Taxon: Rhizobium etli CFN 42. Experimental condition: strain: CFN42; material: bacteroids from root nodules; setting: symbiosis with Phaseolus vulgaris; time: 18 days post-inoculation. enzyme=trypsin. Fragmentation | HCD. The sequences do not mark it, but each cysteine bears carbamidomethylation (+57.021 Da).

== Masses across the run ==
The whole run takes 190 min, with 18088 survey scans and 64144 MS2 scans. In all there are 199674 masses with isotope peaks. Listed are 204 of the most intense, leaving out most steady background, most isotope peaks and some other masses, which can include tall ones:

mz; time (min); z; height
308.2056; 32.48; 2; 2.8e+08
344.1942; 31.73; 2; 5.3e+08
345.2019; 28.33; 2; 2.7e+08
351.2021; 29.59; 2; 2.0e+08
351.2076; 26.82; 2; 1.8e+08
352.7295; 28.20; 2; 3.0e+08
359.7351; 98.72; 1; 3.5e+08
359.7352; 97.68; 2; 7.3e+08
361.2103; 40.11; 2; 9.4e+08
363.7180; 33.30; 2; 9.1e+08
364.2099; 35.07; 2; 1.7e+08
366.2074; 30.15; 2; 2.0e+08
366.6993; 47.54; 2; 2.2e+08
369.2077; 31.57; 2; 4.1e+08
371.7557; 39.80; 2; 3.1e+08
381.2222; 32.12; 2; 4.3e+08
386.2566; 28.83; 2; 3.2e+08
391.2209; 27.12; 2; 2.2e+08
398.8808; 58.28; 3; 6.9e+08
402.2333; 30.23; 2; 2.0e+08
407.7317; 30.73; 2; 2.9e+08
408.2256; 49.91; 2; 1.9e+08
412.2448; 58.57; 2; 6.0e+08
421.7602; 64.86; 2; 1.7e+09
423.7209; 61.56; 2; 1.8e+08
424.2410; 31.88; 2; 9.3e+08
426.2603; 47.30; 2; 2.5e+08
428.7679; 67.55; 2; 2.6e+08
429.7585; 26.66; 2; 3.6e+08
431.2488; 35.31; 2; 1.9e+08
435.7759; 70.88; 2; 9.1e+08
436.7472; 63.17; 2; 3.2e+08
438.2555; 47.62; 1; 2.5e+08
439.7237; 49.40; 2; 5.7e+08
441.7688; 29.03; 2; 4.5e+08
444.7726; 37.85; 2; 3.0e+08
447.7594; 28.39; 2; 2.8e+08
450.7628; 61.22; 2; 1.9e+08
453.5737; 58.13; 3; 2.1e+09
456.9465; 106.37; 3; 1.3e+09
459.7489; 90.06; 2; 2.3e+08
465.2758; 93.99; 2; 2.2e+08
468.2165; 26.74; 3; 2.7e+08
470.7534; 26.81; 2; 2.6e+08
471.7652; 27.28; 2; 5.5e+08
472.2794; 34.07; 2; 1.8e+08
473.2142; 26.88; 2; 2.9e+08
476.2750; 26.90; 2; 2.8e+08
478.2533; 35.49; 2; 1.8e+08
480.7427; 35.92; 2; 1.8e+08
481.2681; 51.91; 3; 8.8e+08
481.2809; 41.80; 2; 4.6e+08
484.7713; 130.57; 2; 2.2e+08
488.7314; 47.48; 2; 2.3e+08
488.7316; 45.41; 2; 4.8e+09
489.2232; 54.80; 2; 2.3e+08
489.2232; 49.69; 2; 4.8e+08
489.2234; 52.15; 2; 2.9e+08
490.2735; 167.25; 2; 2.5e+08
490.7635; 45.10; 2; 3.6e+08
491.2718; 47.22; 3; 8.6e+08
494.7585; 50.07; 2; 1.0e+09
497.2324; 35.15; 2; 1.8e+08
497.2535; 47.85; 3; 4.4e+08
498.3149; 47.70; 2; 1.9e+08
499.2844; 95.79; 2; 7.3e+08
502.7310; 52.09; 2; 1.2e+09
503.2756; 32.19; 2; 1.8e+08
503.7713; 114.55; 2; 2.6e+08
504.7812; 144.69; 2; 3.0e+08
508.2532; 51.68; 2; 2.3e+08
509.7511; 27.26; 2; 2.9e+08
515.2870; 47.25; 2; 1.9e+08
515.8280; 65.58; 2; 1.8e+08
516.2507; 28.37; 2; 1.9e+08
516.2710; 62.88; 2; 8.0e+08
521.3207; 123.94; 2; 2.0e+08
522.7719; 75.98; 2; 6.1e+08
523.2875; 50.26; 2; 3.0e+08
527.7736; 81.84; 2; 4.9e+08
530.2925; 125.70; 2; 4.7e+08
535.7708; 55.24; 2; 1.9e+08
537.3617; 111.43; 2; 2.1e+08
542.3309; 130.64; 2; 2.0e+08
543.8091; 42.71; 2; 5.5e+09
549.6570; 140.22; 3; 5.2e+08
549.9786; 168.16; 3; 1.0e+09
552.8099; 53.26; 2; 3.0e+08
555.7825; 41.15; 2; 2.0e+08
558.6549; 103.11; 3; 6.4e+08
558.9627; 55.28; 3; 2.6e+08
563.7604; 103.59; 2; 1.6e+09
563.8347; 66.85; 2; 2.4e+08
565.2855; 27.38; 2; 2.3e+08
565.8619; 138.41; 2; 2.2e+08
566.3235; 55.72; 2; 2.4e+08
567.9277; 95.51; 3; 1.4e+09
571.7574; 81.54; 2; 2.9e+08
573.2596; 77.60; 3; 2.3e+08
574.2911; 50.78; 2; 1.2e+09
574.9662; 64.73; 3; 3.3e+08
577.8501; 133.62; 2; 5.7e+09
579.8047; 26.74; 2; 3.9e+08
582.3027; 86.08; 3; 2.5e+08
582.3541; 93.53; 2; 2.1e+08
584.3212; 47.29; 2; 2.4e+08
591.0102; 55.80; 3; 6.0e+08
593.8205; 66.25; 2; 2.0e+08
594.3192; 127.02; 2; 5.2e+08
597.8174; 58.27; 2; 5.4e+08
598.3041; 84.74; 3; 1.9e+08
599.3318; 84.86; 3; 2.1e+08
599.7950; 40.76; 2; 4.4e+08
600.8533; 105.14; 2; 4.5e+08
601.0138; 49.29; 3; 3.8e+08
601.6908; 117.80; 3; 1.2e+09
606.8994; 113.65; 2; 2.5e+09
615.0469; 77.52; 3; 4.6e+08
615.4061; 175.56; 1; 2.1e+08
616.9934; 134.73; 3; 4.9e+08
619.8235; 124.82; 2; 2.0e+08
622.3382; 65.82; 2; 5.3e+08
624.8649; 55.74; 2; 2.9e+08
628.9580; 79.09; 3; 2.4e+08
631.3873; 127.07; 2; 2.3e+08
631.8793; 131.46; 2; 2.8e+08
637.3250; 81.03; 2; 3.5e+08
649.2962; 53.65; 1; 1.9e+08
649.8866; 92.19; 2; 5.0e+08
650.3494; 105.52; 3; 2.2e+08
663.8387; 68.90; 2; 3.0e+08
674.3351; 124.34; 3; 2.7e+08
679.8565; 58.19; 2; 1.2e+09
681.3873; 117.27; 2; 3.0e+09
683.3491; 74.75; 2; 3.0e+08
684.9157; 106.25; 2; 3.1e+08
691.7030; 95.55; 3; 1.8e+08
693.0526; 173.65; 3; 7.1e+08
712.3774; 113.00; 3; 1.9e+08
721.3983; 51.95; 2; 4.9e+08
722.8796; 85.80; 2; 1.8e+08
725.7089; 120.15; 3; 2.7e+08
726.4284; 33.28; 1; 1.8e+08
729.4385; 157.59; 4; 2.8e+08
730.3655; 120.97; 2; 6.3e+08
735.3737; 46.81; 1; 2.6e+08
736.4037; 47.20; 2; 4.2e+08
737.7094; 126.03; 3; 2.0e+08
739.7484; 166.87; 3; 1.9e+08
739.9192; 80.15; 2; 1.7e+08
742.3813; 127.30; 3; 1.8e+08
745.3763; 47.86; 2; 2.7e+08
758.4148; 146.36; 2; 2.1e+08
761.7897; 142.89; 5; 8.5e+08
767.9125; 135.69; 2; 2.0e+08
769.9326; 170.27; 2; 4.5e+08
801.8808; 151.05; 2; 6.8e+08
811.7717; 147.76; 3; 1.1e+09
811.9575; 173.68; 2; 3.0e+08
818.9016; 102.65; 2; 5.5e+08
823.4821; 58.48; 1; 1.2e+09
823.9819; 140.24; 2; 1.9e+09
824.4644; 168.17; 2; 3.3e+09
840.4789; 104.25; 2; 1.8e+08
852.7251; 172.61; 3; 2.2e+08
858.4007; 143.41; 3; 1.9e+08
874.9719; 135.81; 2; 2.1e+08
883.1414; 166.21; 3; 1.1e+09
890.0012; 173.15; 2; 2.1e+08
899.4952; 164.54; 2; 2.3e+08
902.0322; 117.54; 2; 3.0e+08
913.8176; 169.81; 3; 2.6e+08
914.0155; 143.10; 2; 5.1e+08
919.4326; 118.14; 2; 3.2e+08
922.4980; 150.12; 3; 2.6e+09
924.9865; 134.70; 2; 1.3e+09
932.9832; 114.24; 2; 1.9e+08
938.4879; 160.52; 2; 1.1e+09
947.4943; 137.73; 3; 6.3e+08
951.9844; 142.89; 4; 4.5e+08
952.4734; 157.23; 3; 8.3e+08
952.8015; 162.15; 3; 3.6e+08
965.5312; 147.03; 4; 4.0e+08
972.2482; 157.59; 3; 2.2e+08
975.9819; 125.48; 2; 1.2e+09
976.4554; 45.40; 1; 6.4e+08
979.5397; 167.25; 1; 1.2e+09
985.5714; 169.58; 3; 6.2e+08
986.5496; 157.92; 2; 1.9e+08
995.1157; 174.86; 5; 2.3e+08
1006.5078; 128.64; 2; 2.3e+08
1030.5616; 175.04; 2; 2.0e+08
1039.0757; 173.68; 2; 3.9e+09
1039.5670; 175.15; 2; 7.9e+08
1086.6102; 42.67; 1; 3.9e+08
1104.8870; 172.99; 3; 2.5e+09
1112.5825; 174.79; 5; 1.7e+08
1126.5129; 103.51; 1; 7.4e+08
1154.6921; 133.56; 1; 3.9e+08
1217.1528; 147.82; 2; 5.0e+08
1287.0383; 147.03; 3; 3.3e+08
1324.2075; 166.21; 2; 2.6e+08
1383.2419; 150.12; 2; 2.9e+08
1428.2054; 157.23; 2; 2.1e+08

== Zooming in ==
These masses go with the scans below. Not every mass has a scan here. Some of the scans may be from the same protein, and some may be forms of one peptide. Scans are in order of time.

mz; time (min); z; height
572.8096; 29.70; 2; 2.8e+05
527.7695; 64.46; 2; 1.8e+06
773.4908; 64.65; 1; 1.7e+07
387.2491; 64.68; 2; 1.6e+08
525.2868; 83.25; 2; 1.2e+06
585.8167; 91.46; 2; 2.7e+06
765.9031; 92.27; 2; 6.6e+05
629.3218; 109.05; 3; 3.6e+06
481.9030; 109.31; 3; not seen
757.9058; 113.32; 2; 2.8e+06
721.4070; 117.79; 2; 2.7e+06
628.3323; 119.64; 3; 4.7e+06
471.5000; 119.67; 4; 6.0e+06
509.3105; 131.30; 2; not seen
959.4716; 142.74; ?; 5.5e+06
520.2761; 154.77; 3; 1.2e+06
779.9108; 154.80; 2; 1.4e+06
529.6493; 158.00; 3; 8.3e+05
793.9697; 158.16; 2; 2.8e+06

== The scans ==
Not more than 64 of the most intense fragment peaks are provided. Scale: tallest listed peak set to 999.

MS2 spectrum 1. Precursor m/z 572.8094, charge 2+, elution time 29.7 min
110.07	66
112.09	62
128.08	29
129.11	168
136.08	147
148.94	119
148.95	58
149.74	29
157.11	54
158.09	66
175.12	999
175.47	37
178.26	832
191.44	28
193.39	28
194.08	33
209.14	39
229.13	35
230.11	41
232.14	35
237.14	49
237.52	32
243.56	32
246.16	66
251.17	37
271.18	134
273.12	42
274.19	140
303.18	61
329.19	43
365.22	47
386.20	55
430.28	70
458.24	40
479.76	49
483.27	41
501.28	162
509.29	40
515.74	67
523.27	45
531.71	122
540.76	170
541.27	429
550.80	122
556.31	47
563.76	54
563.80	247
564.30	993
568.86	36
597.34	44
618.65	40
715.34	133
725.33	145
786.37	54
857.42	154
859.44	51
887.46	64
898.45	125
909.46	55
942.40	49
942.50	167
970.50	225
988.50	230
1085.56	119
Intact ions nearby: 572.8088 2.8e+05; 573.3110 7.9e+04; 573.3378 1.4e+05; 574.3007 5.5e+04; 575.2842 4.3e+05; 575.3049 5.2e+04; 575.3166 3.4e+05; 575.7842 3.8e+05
Suggested sequence: RTAEQEAAIR
Match probability: 0.99
Peaks accounted for: immonium R-17 (112.09), y1-18 (157.11), y1-17 (158.09), y1 (175.12), y2-17 (271.18), b3 (329.19), y4 (430.28), b4 (458.24), parent-18^2 (563.80), parent-17^2 (564.30), b6 (715.34), b7 (786.37), b8 (857.42), y8 (887.46), a9 (942.50), b9 (970.50), y9 (988.50)

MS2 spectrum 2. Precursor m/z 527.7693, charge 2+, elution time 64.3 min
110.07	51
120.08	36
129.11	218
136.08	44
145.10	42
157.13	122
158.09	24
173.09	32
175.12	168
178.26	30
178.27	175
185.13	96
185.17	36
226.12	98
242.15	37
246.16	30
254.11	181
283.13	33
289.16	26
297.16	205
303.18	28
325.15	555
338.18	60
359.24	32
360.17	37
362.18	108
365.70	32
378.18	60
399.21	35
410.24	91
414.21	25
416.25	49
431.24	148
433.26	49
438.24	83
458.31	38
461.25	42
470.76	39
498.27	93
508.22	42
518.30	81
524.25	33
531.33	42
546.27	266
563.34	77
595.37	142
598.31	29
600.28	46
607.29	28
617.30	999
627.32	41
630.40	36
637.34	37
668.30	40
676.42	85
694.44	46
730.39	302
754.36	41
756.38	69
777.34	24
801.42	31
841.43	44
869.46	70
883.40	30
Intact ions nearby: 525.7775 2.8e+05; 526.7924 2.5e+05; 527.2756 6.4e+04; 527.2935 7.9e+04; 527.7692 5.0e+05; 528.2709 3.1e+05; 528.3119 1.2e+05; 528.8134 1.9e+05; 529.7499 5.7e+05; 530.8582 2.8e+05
Suggested sequence: [-17.0265]-QAAAIADQQR
Match probability: 0.99
Peaks accounted for: AI-28 internal (157.13), y1-17 (158.09), y1 (175.12), AI internal (185.13), a3 (226.12), b3 (254.11), a4 (297.16), y2 (303.18), b4 (325.15), y6^2 (365.70), a5 (410.24), y3-17 (414.21), y3 (431.24), b5 (438.24), y4 (546.27), y5-17 (600.28), y5 (617.30), y6 (730.39), y7 (801.42)

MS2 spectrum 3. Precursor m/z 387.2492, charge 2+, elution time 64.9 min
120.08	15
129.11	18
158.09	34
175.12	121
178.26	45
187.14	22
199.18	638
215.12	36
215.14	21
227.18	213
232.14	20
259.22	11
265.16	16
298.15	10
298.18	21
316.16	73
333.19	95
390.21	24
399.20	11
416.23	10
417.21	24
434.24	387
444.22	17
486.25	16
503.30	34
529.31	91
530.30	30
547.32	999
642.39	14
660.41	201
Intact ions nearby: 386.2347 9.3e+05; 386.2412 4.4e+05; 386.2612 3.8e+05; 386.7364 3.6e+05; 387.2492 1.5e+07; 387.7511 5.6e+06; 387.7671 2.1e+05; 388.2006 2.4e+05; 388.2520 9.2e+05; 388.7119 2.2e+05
Suggested sequence: LLLTTGR
Match probability: 0.99
Peaks accounted for: y1-17 (158.09), y1 (175.12), LT-28 internal (187.14), a2 (199.18), y2-17 (215.12), LT internal (215.14), b2 (227.18), y2 (232.14), y5-18^2 (265.16), y3-17 (316.16), y3 (333.19), y4-18 (416.23), y4-17 (417.21), y4 (434.24), y5-18 (529.31), y5-17 (530.30), y5 (547.32), y6-18 (642.39), y6 (660.41)

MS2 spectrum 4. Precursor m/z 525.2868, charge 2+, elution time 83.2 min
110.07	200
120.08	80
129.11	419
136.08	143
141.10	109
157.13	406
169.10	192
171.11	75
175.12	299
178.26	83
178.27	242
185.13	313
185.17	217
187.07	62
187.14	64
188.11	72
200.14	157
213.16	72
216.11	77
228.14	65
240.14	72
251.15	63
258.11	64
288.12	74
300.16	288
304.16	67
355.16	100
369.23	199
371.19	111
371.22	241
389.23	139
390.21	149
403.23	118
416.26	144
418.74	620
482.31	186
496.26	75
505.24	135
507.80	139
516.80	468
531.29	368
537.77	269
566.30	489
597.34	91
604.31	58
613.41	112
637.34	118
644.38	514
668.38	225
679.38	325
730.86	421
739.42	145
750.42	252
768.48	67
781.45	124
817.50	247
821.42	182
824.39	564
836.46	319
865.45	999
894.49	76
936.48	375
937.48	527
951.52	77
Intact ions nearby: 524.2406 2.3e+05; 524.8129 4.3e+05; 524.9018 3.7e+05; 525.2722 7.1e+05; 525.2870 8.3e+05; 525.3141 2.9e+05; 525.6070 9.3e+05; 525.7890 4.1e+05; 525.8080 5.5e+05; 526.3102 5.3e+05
Suggested sequence: LADALYVER
Match probability: 0.99
Peaks accounted for: immonium Y (136.08), a2 (157.13), y1 (175.12), b2 (185.13), ADA internal (258.11), b3 (300.16), y2 (304.16), b4 (371.19), y3 (403.23), y4 (566.30), y5 (679.38), y6 (750.42), y7 (865.45), y8 (936.48)
Probably mixed in: IGETVHLGYVDQSR, 3+, precursor 525.27. Ions: b2 (171.11), y3 (390.21), y4 (505.24), y5 (604.31), b6 (637.34), y7 (824.39), y8 (937.48)

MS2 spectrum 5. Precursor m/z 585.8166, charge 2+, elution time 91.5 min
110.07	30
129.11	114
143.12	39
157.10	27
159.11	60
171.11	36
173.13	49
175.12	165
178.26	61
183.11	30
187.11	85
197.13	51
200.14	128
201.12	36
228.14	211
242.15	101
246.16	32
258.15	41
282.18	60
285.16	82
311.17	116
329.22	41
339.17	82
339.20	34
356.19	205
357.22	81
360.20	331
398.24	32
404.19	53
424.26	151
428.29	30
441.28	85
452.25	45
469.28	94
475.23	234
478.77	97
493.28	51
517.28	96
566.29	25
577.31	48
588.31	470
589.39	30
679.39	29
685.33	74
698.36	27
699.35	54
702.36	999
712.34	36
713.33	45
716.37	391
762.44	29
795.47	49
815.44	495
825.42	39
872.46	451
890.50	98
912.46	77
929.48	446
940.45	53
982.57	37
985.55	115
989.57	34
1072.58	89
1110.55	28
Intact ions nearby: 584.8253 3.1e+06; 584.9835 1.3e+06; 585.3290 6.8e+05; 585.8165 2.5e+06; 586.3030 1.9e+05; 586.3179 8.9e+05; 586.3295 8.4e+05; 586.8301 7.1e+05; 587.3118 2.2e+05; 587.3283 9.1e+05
Suggested sequence: AGLNINLDGQR
Match probability: 0.99
Peaks accounted for: GL-28 internal (143.12), GL internal (171.11), y1 (175.12), LN-28 internal (200.14), LN internal (228.14), b3 (242.15), GLN internal (285.16), b4-17 (339.17), b4 (356.19), y3 (360.20), GLNI internal (398.24), a5 (441.28), b5-17 (452.25), b5 (469.28), y4 (475.23), b6-17 (566.29), parent-17^2 (577.31), y5 (588.31), y6-17 (685.33), y6 (702.36), y7 (815.44), y8-17 (912.46), y8 (929.48)

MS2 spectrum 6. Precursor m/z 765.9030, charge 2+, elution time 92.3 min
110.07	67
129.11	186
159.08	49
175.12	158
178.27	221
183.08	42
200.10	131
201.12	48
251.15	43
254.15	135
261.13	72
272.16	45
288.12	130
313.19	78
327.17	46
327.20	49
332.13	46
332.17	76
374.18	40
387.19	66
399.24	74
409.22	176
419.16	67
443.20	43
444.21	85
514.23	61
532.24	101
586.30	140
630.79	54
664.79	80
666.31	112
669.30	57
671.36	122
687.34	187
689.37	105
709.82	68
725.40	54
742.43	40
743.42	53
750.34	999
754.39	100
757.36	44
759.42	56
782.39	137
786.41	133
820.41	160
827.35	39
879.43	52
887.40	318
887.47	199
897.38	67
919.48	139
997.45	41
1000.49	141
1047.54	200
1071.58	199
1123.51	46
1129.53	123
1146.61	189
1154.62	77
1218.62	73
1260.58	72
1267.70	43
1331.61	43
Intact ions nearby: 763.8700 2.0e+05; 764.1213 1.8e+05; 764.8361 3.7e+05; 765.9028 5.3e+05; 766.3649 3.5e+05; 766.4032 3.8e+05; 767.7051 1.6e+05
Suggested sequence: AQLM[+15.9949]ALTVTPNEAR
Match probability: 0.99
Peaks accounted for: y1 (175.12), b2-17 (183.08), b2 (200.10), b3 (313.19), LM[+15.9949]A internal (332.17), b4-17 (443.20), b5-17 (514.23), y5 (586.30), y6 (687.34), y7 (786.41), y10 (1071.58), y11-64 (1154.62), y11 (1218.62), y12-64 (1267.70)
Probably mixed in: LSAMELHPEDYAR, 2+, precursor 766.37. Ions: b2 (201.12), b3 (272.16), y3 (409.22), b5 (532.24), y6 (750.34), b7 (782.39), y7 (887.40), y8 (1000.49), b10 (1123.51), y9 (1129.53), y10 (1260.58), y11 (1331.61)

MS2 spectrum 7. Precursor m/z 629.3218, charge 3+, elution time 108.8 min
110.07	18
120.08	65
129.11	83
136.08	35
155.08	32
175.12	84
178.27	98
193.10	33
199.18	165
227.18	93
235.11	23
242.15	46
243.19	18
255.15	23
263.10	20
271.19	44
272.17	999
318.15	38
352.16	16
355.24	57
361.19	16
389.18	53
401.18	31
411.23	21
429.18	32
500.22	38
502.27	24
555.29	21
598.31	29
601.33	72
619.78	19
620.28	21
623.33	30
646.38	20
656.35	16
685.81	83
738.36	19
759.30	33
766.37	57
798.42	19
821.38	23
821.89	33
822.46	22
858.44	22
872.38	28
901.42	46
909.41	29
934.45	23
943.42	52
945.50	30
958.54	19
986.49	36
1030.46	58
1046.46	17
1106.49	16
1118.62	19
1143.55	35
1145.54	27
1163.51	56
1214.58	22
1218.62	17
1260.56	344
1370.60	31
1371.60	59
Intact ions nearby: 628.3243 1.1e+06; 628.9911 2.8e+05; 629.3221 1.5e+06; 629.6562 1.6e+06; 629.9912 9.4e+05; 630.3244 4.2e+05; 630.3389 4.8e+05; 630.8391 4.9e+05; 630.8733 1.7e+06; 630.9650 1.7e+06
Suggested sequence: ILQPGYAIEYDHVDPR
Match probability: 0.99
Peaks accounted for: immonium H (110.07), immonium Y (136.08), PG internal (155.08), y1 (175.12), a2 (199.18), b2 (227.18), YA internal (235.11), LQ internal (242.15), y2-17 (255.15), y2 (272.17), PGY internal (318.15), DHV internal (352.16), b3 (355.24), PGYA internal (389.18), PGYAI internal (502.27), y5 (623.33), y6 (738.36), y13^2 (766.37), y14-17^2 (821.89), y7 (901.42), y8 (1030.46), y9 (1143.55), y10 (1214.58)

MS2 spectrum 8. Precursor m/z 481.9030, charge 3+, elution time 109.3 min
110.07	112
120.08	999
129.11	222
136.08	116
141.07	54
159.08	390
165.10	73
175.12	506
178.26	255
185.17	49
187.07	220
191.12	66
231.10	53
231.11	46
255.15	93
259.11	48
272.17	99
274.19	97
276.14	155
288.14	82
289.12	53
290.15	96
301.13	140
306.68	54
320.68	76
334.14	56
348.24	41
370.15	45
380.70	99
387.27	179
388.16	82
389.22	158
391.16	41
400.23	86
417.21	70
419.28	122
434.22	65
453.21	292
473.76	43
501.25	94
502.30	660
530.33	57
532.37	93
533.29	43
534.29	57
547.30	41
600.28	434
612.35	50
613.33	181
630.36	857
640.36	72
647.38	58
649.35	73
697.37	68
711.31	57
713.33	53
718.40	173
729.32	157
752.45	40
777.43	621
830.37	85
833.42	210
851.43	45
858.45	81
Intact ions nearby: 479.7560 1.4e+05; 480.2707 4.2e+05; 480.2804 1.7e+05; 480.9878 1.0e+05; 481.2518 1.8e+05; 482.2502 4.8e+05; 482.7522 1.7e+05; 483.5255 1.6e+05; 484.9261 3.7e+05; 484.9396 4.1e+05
Suggested sequence: YHSLITEFYDR
Match probability: 0.99
Peaks accounted for: immonium H (110.07), immonium F (120.08), immonium Y (136.08), y1 (175.12), y2 (290.15), b2 (301.13), b3-18 (370.15), b3 (388.16), y3 (453.21), b4 (501.25), y4 (600.28), b6-18 (697.37), y5-18 (711.31), y5 (729.32), y6 (830.37)

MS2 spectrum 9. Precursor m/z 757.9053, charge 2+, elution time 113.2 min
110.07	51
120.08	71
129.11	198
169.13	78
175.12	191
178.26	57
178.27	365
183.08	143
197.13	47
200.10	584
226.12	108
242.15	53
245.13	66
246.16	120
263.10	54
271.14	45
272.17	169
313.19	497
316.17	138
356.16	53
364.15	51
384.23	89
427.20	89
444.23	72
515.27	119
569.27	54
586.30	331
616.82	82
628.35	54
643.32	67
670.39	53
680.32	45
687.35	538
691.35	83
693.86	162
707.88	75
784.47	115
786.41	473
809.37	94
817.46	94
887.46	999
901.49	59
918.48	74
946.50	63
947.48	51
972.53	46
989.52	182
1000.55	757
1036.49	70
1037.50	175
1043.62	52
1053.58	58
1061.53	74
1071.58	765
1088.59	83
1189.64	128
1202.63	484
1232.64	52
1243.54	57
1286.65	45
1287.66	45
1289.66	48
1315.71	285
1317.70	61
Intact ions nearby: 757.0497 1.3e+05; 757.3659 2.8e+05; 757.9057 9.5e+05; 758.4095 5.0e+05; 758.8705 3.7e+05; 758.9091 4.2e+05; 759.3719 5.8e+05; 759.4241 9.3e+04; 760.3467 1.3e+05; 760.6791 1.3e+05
Relative to scan 6, this peptide measures about 16.00 Da lighter. Shared peaks include scan 6's b2, b3, y1, y5, y6, y7 and y10. Shifted by that mass: scan 6's y11 to 1202.63.
Suggested sequence: AQLMALTVTPNEAR
Match probability: 0.99
Peaks accounted for: y1 (175.12), b2-17 (183.08), b2 (200.10), QL internal (242.15), LM internal (245.13), y2 (246.16), b3 (313.19), LMA internal (316.17), b4-17 (427.20), b4 (444.23), b5 (515.27), y5-17 (569.27), y5 (586.30), b6 (628.35), y6 (687.35), y7 (786.41), y8 (887.46), y9 (1000.55), y10-18 (1053.58), y10 (1071.58), y11 (1202.63), y12 (1315.71)
Probably mixed in: VPQTVANLTFGGPGR, 2+, precursor 757.41. Ions: b2 (197.13), y7 (691.35), y9 (918.48), y10 (989.52), y11 (1088.59), y12 (1189.64), y13 (1317.70)

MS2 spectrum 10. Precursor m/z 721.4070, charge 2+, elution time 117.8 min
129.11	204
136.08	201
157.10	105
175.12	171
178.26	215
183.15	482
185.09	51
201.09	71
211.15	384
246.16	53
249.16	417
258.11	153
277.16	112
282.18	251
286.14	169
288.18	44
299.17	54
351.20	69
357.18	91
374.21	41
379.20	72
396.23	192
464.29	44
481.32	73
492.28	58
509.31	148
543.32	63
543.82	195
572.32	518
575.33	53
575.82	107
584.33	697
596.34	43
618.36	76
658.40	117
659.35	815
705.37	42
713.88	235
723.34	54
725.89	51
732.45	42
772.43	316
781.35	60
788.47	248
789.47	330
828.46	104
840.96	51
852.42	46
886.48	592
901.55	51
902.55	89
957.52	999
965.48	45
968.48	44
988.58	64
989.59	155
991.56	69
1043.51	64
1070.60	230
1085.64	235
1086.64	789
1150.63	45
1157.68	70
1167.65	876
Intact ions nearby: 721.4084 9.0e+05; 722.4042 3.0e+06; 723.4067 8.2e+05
Suggested sequence: VGEAPSIGLSATLAR
Match probability: 0.90
Peaks accounted for: b2 (157.10), y1 (175.12), y2 (246.16), b3 (286.14), b4 (357.18), y11^2 (543.32), y6 (618.36), y8 (788.47), y9 (901.55), y10 (988.58), y11 (1085.64)

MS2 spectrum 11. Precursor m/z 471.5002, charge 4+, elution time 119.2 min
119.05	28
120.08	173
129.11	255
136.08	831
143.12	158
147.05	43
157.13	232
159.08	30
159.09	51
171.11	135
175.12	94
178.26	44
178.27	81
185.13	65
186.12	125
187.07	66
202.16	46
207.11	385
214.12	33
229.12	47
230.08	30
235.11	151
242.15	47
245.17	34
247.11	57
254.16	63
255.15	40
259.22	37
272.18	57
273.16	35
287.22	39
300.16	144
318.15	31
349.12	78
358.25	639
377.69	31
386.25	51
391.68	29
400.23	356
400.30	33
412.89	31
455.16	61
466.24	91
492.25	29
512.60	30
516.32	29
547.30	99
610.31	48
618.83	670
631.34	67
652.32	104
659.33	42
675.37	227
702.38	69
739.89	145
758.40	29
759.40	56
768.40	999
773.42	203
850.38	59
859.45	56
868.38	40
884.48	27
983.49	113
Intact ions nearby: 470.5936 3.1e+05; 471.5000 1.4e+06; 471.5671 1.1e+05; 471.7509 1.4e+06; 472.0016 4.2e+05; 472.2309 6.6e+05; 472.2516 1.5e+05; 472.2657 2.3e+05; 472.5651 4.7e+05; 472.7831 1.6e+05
Suggested sequence: YAIGEIPRPPHWSGFR
Match probability: 0.99
Peaks accounted for: immonium F (120.08), immonium Y (136.08), IG-28 internal (143.12), AI-28 internal (157.13), GE-28 internal (159.08), immonium W (159.09), IG internal (171.11), y1 (175.12), AI internal (185.13), GE internal (187.07), a2 (207.11), b2 (235.11), AIG internal (242.15), PR internal (254.16), IGE internal (300.16), y5-17^2 (318.15), y10^3 (412.89), y4 (466.24), y8^2 (492.25), y13^3 (512.60), y10-17^2 (610.31), y10^2 (618.83), y5 (652.32), y11^2 (675.37), y12^2 (739.89), y13-18^2 (759.40), y13^2 (768.40), y8 (983.49)

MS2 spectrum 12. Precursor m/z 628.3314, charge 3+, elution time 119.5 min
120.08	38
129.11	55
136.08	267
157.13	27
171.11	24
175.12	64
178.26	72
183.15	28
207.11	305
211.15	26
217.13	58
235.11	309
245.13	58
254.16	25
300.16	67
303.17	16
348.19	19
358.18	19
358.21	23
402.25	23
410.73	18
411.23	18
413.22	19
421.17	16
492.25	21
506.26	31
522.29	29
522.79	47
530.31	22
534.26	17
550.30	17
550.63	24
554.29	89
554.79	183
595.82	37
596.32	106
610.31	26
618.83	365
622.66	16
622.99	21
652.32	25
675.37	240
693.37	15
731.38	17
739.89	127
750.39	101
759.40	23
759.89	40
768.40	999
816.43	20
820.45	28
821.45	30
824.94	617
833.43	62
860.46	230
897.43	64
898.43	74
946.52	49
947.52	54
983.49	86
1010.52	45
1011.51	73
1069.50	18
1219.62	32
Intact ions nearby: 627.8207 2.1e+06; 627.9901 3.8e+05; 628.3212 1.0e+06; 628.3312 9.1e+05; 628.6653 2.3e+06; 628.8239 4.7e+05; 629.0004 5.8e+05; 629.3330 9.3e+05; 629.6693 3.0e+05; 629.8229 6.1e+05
The same neutral mass as scan 11, in a different charge state and at about the same time. Recurring here: scan 11's y1, y5, y8, y8^2, y10^2, y11^2, y12^2 and y13^2.
Suggested sequence: YAIGEIPRPPHWSGFR
Match probability: 0.99
Peaks accounted for: immonium F (120.08), immonium Y (136.08), IG internal (171.11), y1 (175.12), IP-28 internal (183.15), a2 (207.11), IP internal (211.15), b2 (235.11), PR internal (254.16), IGE internal (300.16), b3 (348.19), y8^2 (492.25), a5 (506.26), b5 (534.26), y14^3 (550.30), y14^3 M+1 (550.63), y10-17^2 (610.31), y10^2 (618.83), parent-17^3 (622.66), parent-17^3 M+1 (622.99), y5 (652.32), y11^2 (675.37), y12^2 (739.89), y13-18^2 (759.40), y13-17^2 (759.89), y13^2 (768.40), y14-17^2 (816.43), y14^2 (824.94), y15^2 (860.46), y8 (983.49), y10-17 (1219.62)
Probably mixed in: FPLM[+15.9949]GYQGGLR, 2+, precursor 627.82. Ions: b2 (245.13), b3 (358.21), y4 (402.25), y5 (530.31), y6 (693.37), y7 (750.39), y8 (897.43), y9 (1010.52)

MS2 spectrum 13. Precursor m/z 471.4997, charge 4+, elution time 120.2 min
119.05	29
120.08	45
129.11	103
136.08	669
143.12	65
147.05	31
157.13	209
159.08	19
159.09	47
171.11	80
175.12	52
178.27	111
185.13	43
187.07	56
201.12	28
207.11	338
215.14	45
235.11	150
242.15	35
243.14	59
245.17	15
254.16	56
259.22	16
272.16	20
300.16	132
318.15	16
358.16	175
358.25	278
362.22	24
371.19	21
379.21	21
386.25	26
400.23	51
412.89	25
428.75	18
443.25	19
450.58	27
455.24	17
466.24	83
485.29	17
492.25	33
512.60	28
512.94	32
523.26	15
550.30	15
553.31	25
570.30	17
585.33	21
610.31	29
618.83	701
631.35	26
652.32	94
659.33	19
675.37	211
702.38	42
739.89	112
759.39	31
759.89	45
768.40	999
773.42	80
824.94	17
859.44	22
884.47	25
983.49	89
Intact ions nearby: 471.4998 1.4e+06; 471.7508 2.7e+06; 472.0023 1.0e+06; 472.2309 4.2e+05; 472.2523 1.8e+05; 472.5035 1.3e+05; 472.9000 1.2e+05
Same precursor as scan 11. The peaks in common include that scan's y8, y8^2, y10^2, y10^3, y11^2, y12^2, y13^2 and y13^3.
Suggested sequence: YAIGEIPRPPHWSGFR
Match probability: 0.99
Peaks accounted for: immonium F (120.08), immonium Y (136.08), IG-28 internal (143.12), AI-28 internal (157.13), GE-28 internal (159.08), immonium W (159.09), IG internal (171.11), y1 (175.12), AI internal (185.13), GE internal (187.07), a2 (207.11), EI-28 internal (215.14), b2 (235.11), AIG internal (242.15), EI internal (243.14), PR internal (254.16), IGE internal (300.16), y5-17^2 (318.15), AIGE internal (371.19), y3 (379.21), y10^3 (412.89), y11^3 (450.58), y4 (466.24), y8^2 (492.25), y13^3 (512.60), y13^3 M+1 (512.94), y14^3 (550.30), y9^2 (570.30), PRPPH internal (585.33), y10-17^2 (610.31), y10^2 (618.83), y5 (652.32), y11^2 (675.37), y12^2 (739.89), y13-18^2 (759.39), y13-17^2 (759.89), y13^2 (768.40), y14^2 (824.94), y8 (983.49)

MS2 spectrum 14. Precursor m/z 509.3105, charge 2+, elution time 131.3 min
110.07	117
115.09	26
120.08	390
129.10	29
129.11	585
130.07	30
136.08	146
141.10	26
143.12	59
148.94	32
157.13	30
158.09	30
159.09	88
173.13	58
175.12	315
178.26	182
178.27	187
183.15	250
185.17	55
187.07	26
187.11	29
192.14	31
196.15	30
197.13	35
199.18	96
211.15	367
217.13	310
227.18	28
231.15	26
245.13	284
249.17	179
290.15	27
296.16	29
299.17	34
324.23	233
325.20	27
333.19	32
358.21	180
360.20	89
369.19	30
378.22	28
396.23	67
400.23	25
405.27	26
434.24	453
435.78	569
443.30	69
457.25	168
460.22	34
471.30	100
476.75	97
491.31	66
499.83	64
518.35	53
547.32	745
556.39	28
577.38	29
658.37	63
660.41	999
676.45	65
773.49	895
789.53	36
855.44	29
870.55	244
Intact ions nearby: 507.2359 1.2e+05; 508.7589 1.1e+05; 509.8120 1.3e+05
Against scan 3, this peptide measures about 244.12 Da heavier. The peaks in common include that scan's y1, y3, y4, y5 and y6. Moved by the same mass: that scan's b2 to 471.30 (b4 here).
Suggested sequence: FPLLLTTGR
Match probability: 0.99
Peaks accounted for: immonium F (120.08), y1-17 (158.09), y1 (175.12), PL-28 internal (183.15), LL-28 internal (199.18), PL internal (211.15), a2 (217.13), LL internal (227.18), b2 (245.13), PLL internal (324.23), y3 (333.19), b3 (358.21), y4 (434.24), y8^2 (435.78), a4 (443.30), b4 (471.30), y5 (547.32), y6 (660.41), y7 (773.49), y8 (870.55)

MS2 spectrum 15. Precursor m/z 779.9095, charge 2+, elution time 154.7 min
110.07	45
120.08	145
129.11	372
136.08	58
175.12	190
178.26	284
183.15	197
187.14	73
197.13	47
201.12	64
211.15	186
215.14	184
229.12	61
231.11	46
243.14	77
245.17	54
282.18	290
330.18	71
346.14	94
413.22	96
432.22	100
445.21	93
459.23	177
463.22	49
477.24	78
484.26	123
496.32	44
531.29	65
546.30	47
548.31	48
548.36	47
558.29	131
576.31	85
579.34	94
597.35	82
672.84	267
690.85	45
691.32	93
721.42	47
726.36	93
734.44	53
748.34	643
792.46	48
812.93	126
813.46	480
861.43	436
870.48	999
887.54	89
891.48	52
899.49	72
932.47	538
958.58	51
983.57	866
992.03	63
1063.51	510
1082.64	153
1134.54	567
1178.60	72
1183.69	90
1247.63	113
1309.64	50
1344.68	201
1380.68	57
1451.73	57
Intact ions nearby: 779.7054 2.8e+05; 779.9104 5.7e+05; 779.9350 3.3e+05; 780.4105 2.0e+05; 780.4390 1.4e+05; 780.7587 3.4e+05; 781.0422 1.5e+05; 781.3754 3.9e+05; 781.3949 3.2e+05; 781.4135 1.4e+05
Suggested sequence: LTPLAMALGCVGAER
Match probability: 0.99
Peaks accounted for: y1 (175.12), a2 (187.14), b2-18 (197.13), b2 (215.14), PLA internal (282.18), PLAM internal (413.22), y4 (432.22), PLAMA internal (484.26), b5 (496.32), y5 (531.29), PLAMAL internal (597.35), y13^2 (672.84), y6 (691.32), y7 (748.34), y8 (861.43), y9 (932.47), y10 (1063.51), y11 (1134.54), y12 (1247.63), y13 (1344.68)

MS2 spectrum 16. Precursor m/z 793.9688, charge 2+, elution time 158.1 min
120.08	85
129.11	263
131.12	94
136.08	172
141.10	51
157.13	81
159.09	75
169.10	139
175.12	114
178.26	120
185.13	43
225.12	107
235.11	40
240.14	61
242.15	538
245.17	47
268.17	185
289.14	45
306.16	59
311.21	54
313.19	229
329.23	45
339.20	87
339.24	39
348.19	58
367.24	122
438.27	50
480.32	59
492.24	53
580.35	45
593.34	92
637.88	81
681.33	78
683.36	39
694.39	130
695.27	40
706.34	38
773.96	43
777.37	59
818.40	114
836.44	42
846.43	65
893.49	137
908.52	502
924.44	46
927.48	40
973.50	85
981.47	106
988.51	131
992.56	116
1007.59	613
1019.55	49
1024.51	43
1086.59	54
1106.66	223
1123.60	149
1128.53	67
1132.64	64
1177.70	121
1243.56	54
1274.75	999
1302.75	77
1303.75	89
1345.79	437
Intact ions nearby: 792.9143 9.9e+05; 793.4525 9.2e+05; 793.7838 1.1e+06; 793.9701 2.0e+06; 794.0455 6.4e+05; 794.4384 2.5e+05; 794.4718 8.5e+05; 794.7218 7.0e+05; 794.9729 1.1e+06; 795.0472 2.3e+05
Suggested sequence: LQAPAVVLTTGTFLR
Match probability: 0.99
Peaks accounted for: immonium F (120.08), AP-28 internal (141.10), AP internal (169.10), y1 (175.12), b2-17 (225.12), APA internal (240.14), b2 (242.15), PAV internal (268.17), b3 (313.19), APAV internal (339.20), PAVV internal (367.24), PAVVL internal (480.32), b6 (580.35), y5 (593.34), y12^2 (637.88), y6 (694.39), y8 (908.52), y9 (1007.59), y10 (1106.66), y11 (1177.70), y12 (1274.75), y13 (1345.79)

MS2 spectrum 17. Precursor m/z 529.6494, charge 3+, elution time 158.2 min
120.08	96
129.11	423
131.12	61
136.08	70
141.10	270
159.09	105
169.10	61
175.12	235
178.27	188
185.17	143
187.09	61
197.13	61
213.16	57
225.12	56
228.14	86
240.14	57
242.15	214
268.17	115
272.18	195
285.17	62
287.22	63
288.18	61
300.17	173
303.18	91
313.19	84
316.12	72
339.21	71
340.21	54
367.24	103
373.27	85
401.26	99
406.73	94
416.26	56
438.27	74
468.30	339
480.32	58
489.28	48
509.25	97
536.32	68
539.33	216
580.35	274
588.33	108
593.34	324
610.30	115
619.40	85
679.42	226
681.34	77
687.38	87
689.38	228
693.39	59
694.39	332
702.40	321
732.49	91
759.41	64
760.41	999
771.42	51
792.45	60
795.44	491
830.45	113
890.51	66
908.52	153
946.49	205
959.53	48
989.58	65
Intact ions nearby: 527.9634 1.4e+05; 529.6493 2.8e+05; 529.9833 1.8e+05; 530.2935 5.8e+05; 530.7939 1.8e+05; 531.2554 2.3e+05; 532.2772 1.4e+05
The same neutral mass as scan 16, at another charge and at about the same time. The peaks in common include that scan's b2, b3, b6, y1, y5, y6 and y8.
Suggested sequence: LQAPAVVLTTGTFLR
Match probability: 0.99
Peaks accounted for: immonium F (120.08), y1 (175.12), b2-17 (225.12), APA internal (240.14), b2 (242.15), PAV internal (268.17), b3 (313.19), APAV internal (339.21), PAVV internal (367.24), PAVVL internal (480.32), y4 (536.32), b6 (580.35), y5 (593.34), b7 (679.42), y6 (694.39), y7 (795.44), y8-18 (890.51), y8 (908.52), y9-18 (989.58)

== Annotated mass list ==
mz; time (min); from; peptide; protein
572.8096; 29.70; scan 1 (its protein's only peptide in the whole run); RTAEQEAAIR; Probable transcriptional regulator protein, GntR family (Q2K8J3) (rests on one peptide)
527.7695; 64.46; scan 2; [-17.0265]-QAAAIADQQR; mnmG
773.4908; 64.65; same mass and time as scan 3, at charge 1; LLLTTGR; fdsA
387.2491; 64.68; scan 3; LLLTTGR; fdsA
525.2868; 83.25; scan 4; LADALYVER; cobI
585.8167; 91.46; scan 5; AGLNINLDGQR; mnmG
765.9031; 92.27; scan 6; AQLM[+15.9949]ALTVTPNEAR; mnmG
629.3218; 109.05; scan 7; ILQPGYAIEYDHVDPR; mnmG
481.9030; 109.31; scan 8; YHSLITEFYDR; cobI
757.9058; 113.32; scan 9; AQLMALTVTPNEAR; mnmG
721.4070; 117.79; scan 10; VGEAPSIGLSATLAR; mnmG
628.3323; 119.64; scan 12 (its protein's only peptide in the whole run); YAIGEIPRPPHWSGFR; pdxH (rests on one peptide)
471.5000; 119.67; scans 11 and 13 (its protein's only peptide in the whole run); YAIGEIPRPPHWSGFR; pdxH (rests on one peptide)
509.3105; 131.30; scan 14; FPLLLTTGR; fdsA
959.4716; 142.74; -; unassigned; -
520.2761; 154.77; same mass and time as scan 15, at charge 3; LTPLAMALGCVGAER; mnmG
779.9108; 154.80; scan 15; LTPLAMALGCVGAER; mnmG
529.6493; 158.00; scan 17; LQAPAVVLTTGTFLR; mnmG
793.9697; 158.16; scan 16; LQAPAVVLTTGTFLR; mnmG

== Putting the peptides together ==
- Scans 2, 5, 6, 7, 9, 10, 15, 16 and 17: 7 peptides of tRNA uridine 5-carboxymethylaminomethyl modification enzyme MnmG (mnmG, Q2K2S1). These scans cover residues 145-159, 174-188, 334-349, 446-460, 476-489, 491-501 and 550-559 of its 632 residues.
- Scans 3 and 14: 2 peptides of Formate dehydrogenase, alpha subunit protein (fdsA, Q2K3I3). These scans cover residues 818-826 of its 959 residues.
- Scans 4 and 8: 2 peptides of Precorrin-2 c20-methyltransferase protein (cobI, Q2JZZ0). These scans cover residues 78-88 and 201-209 of its 243 residues.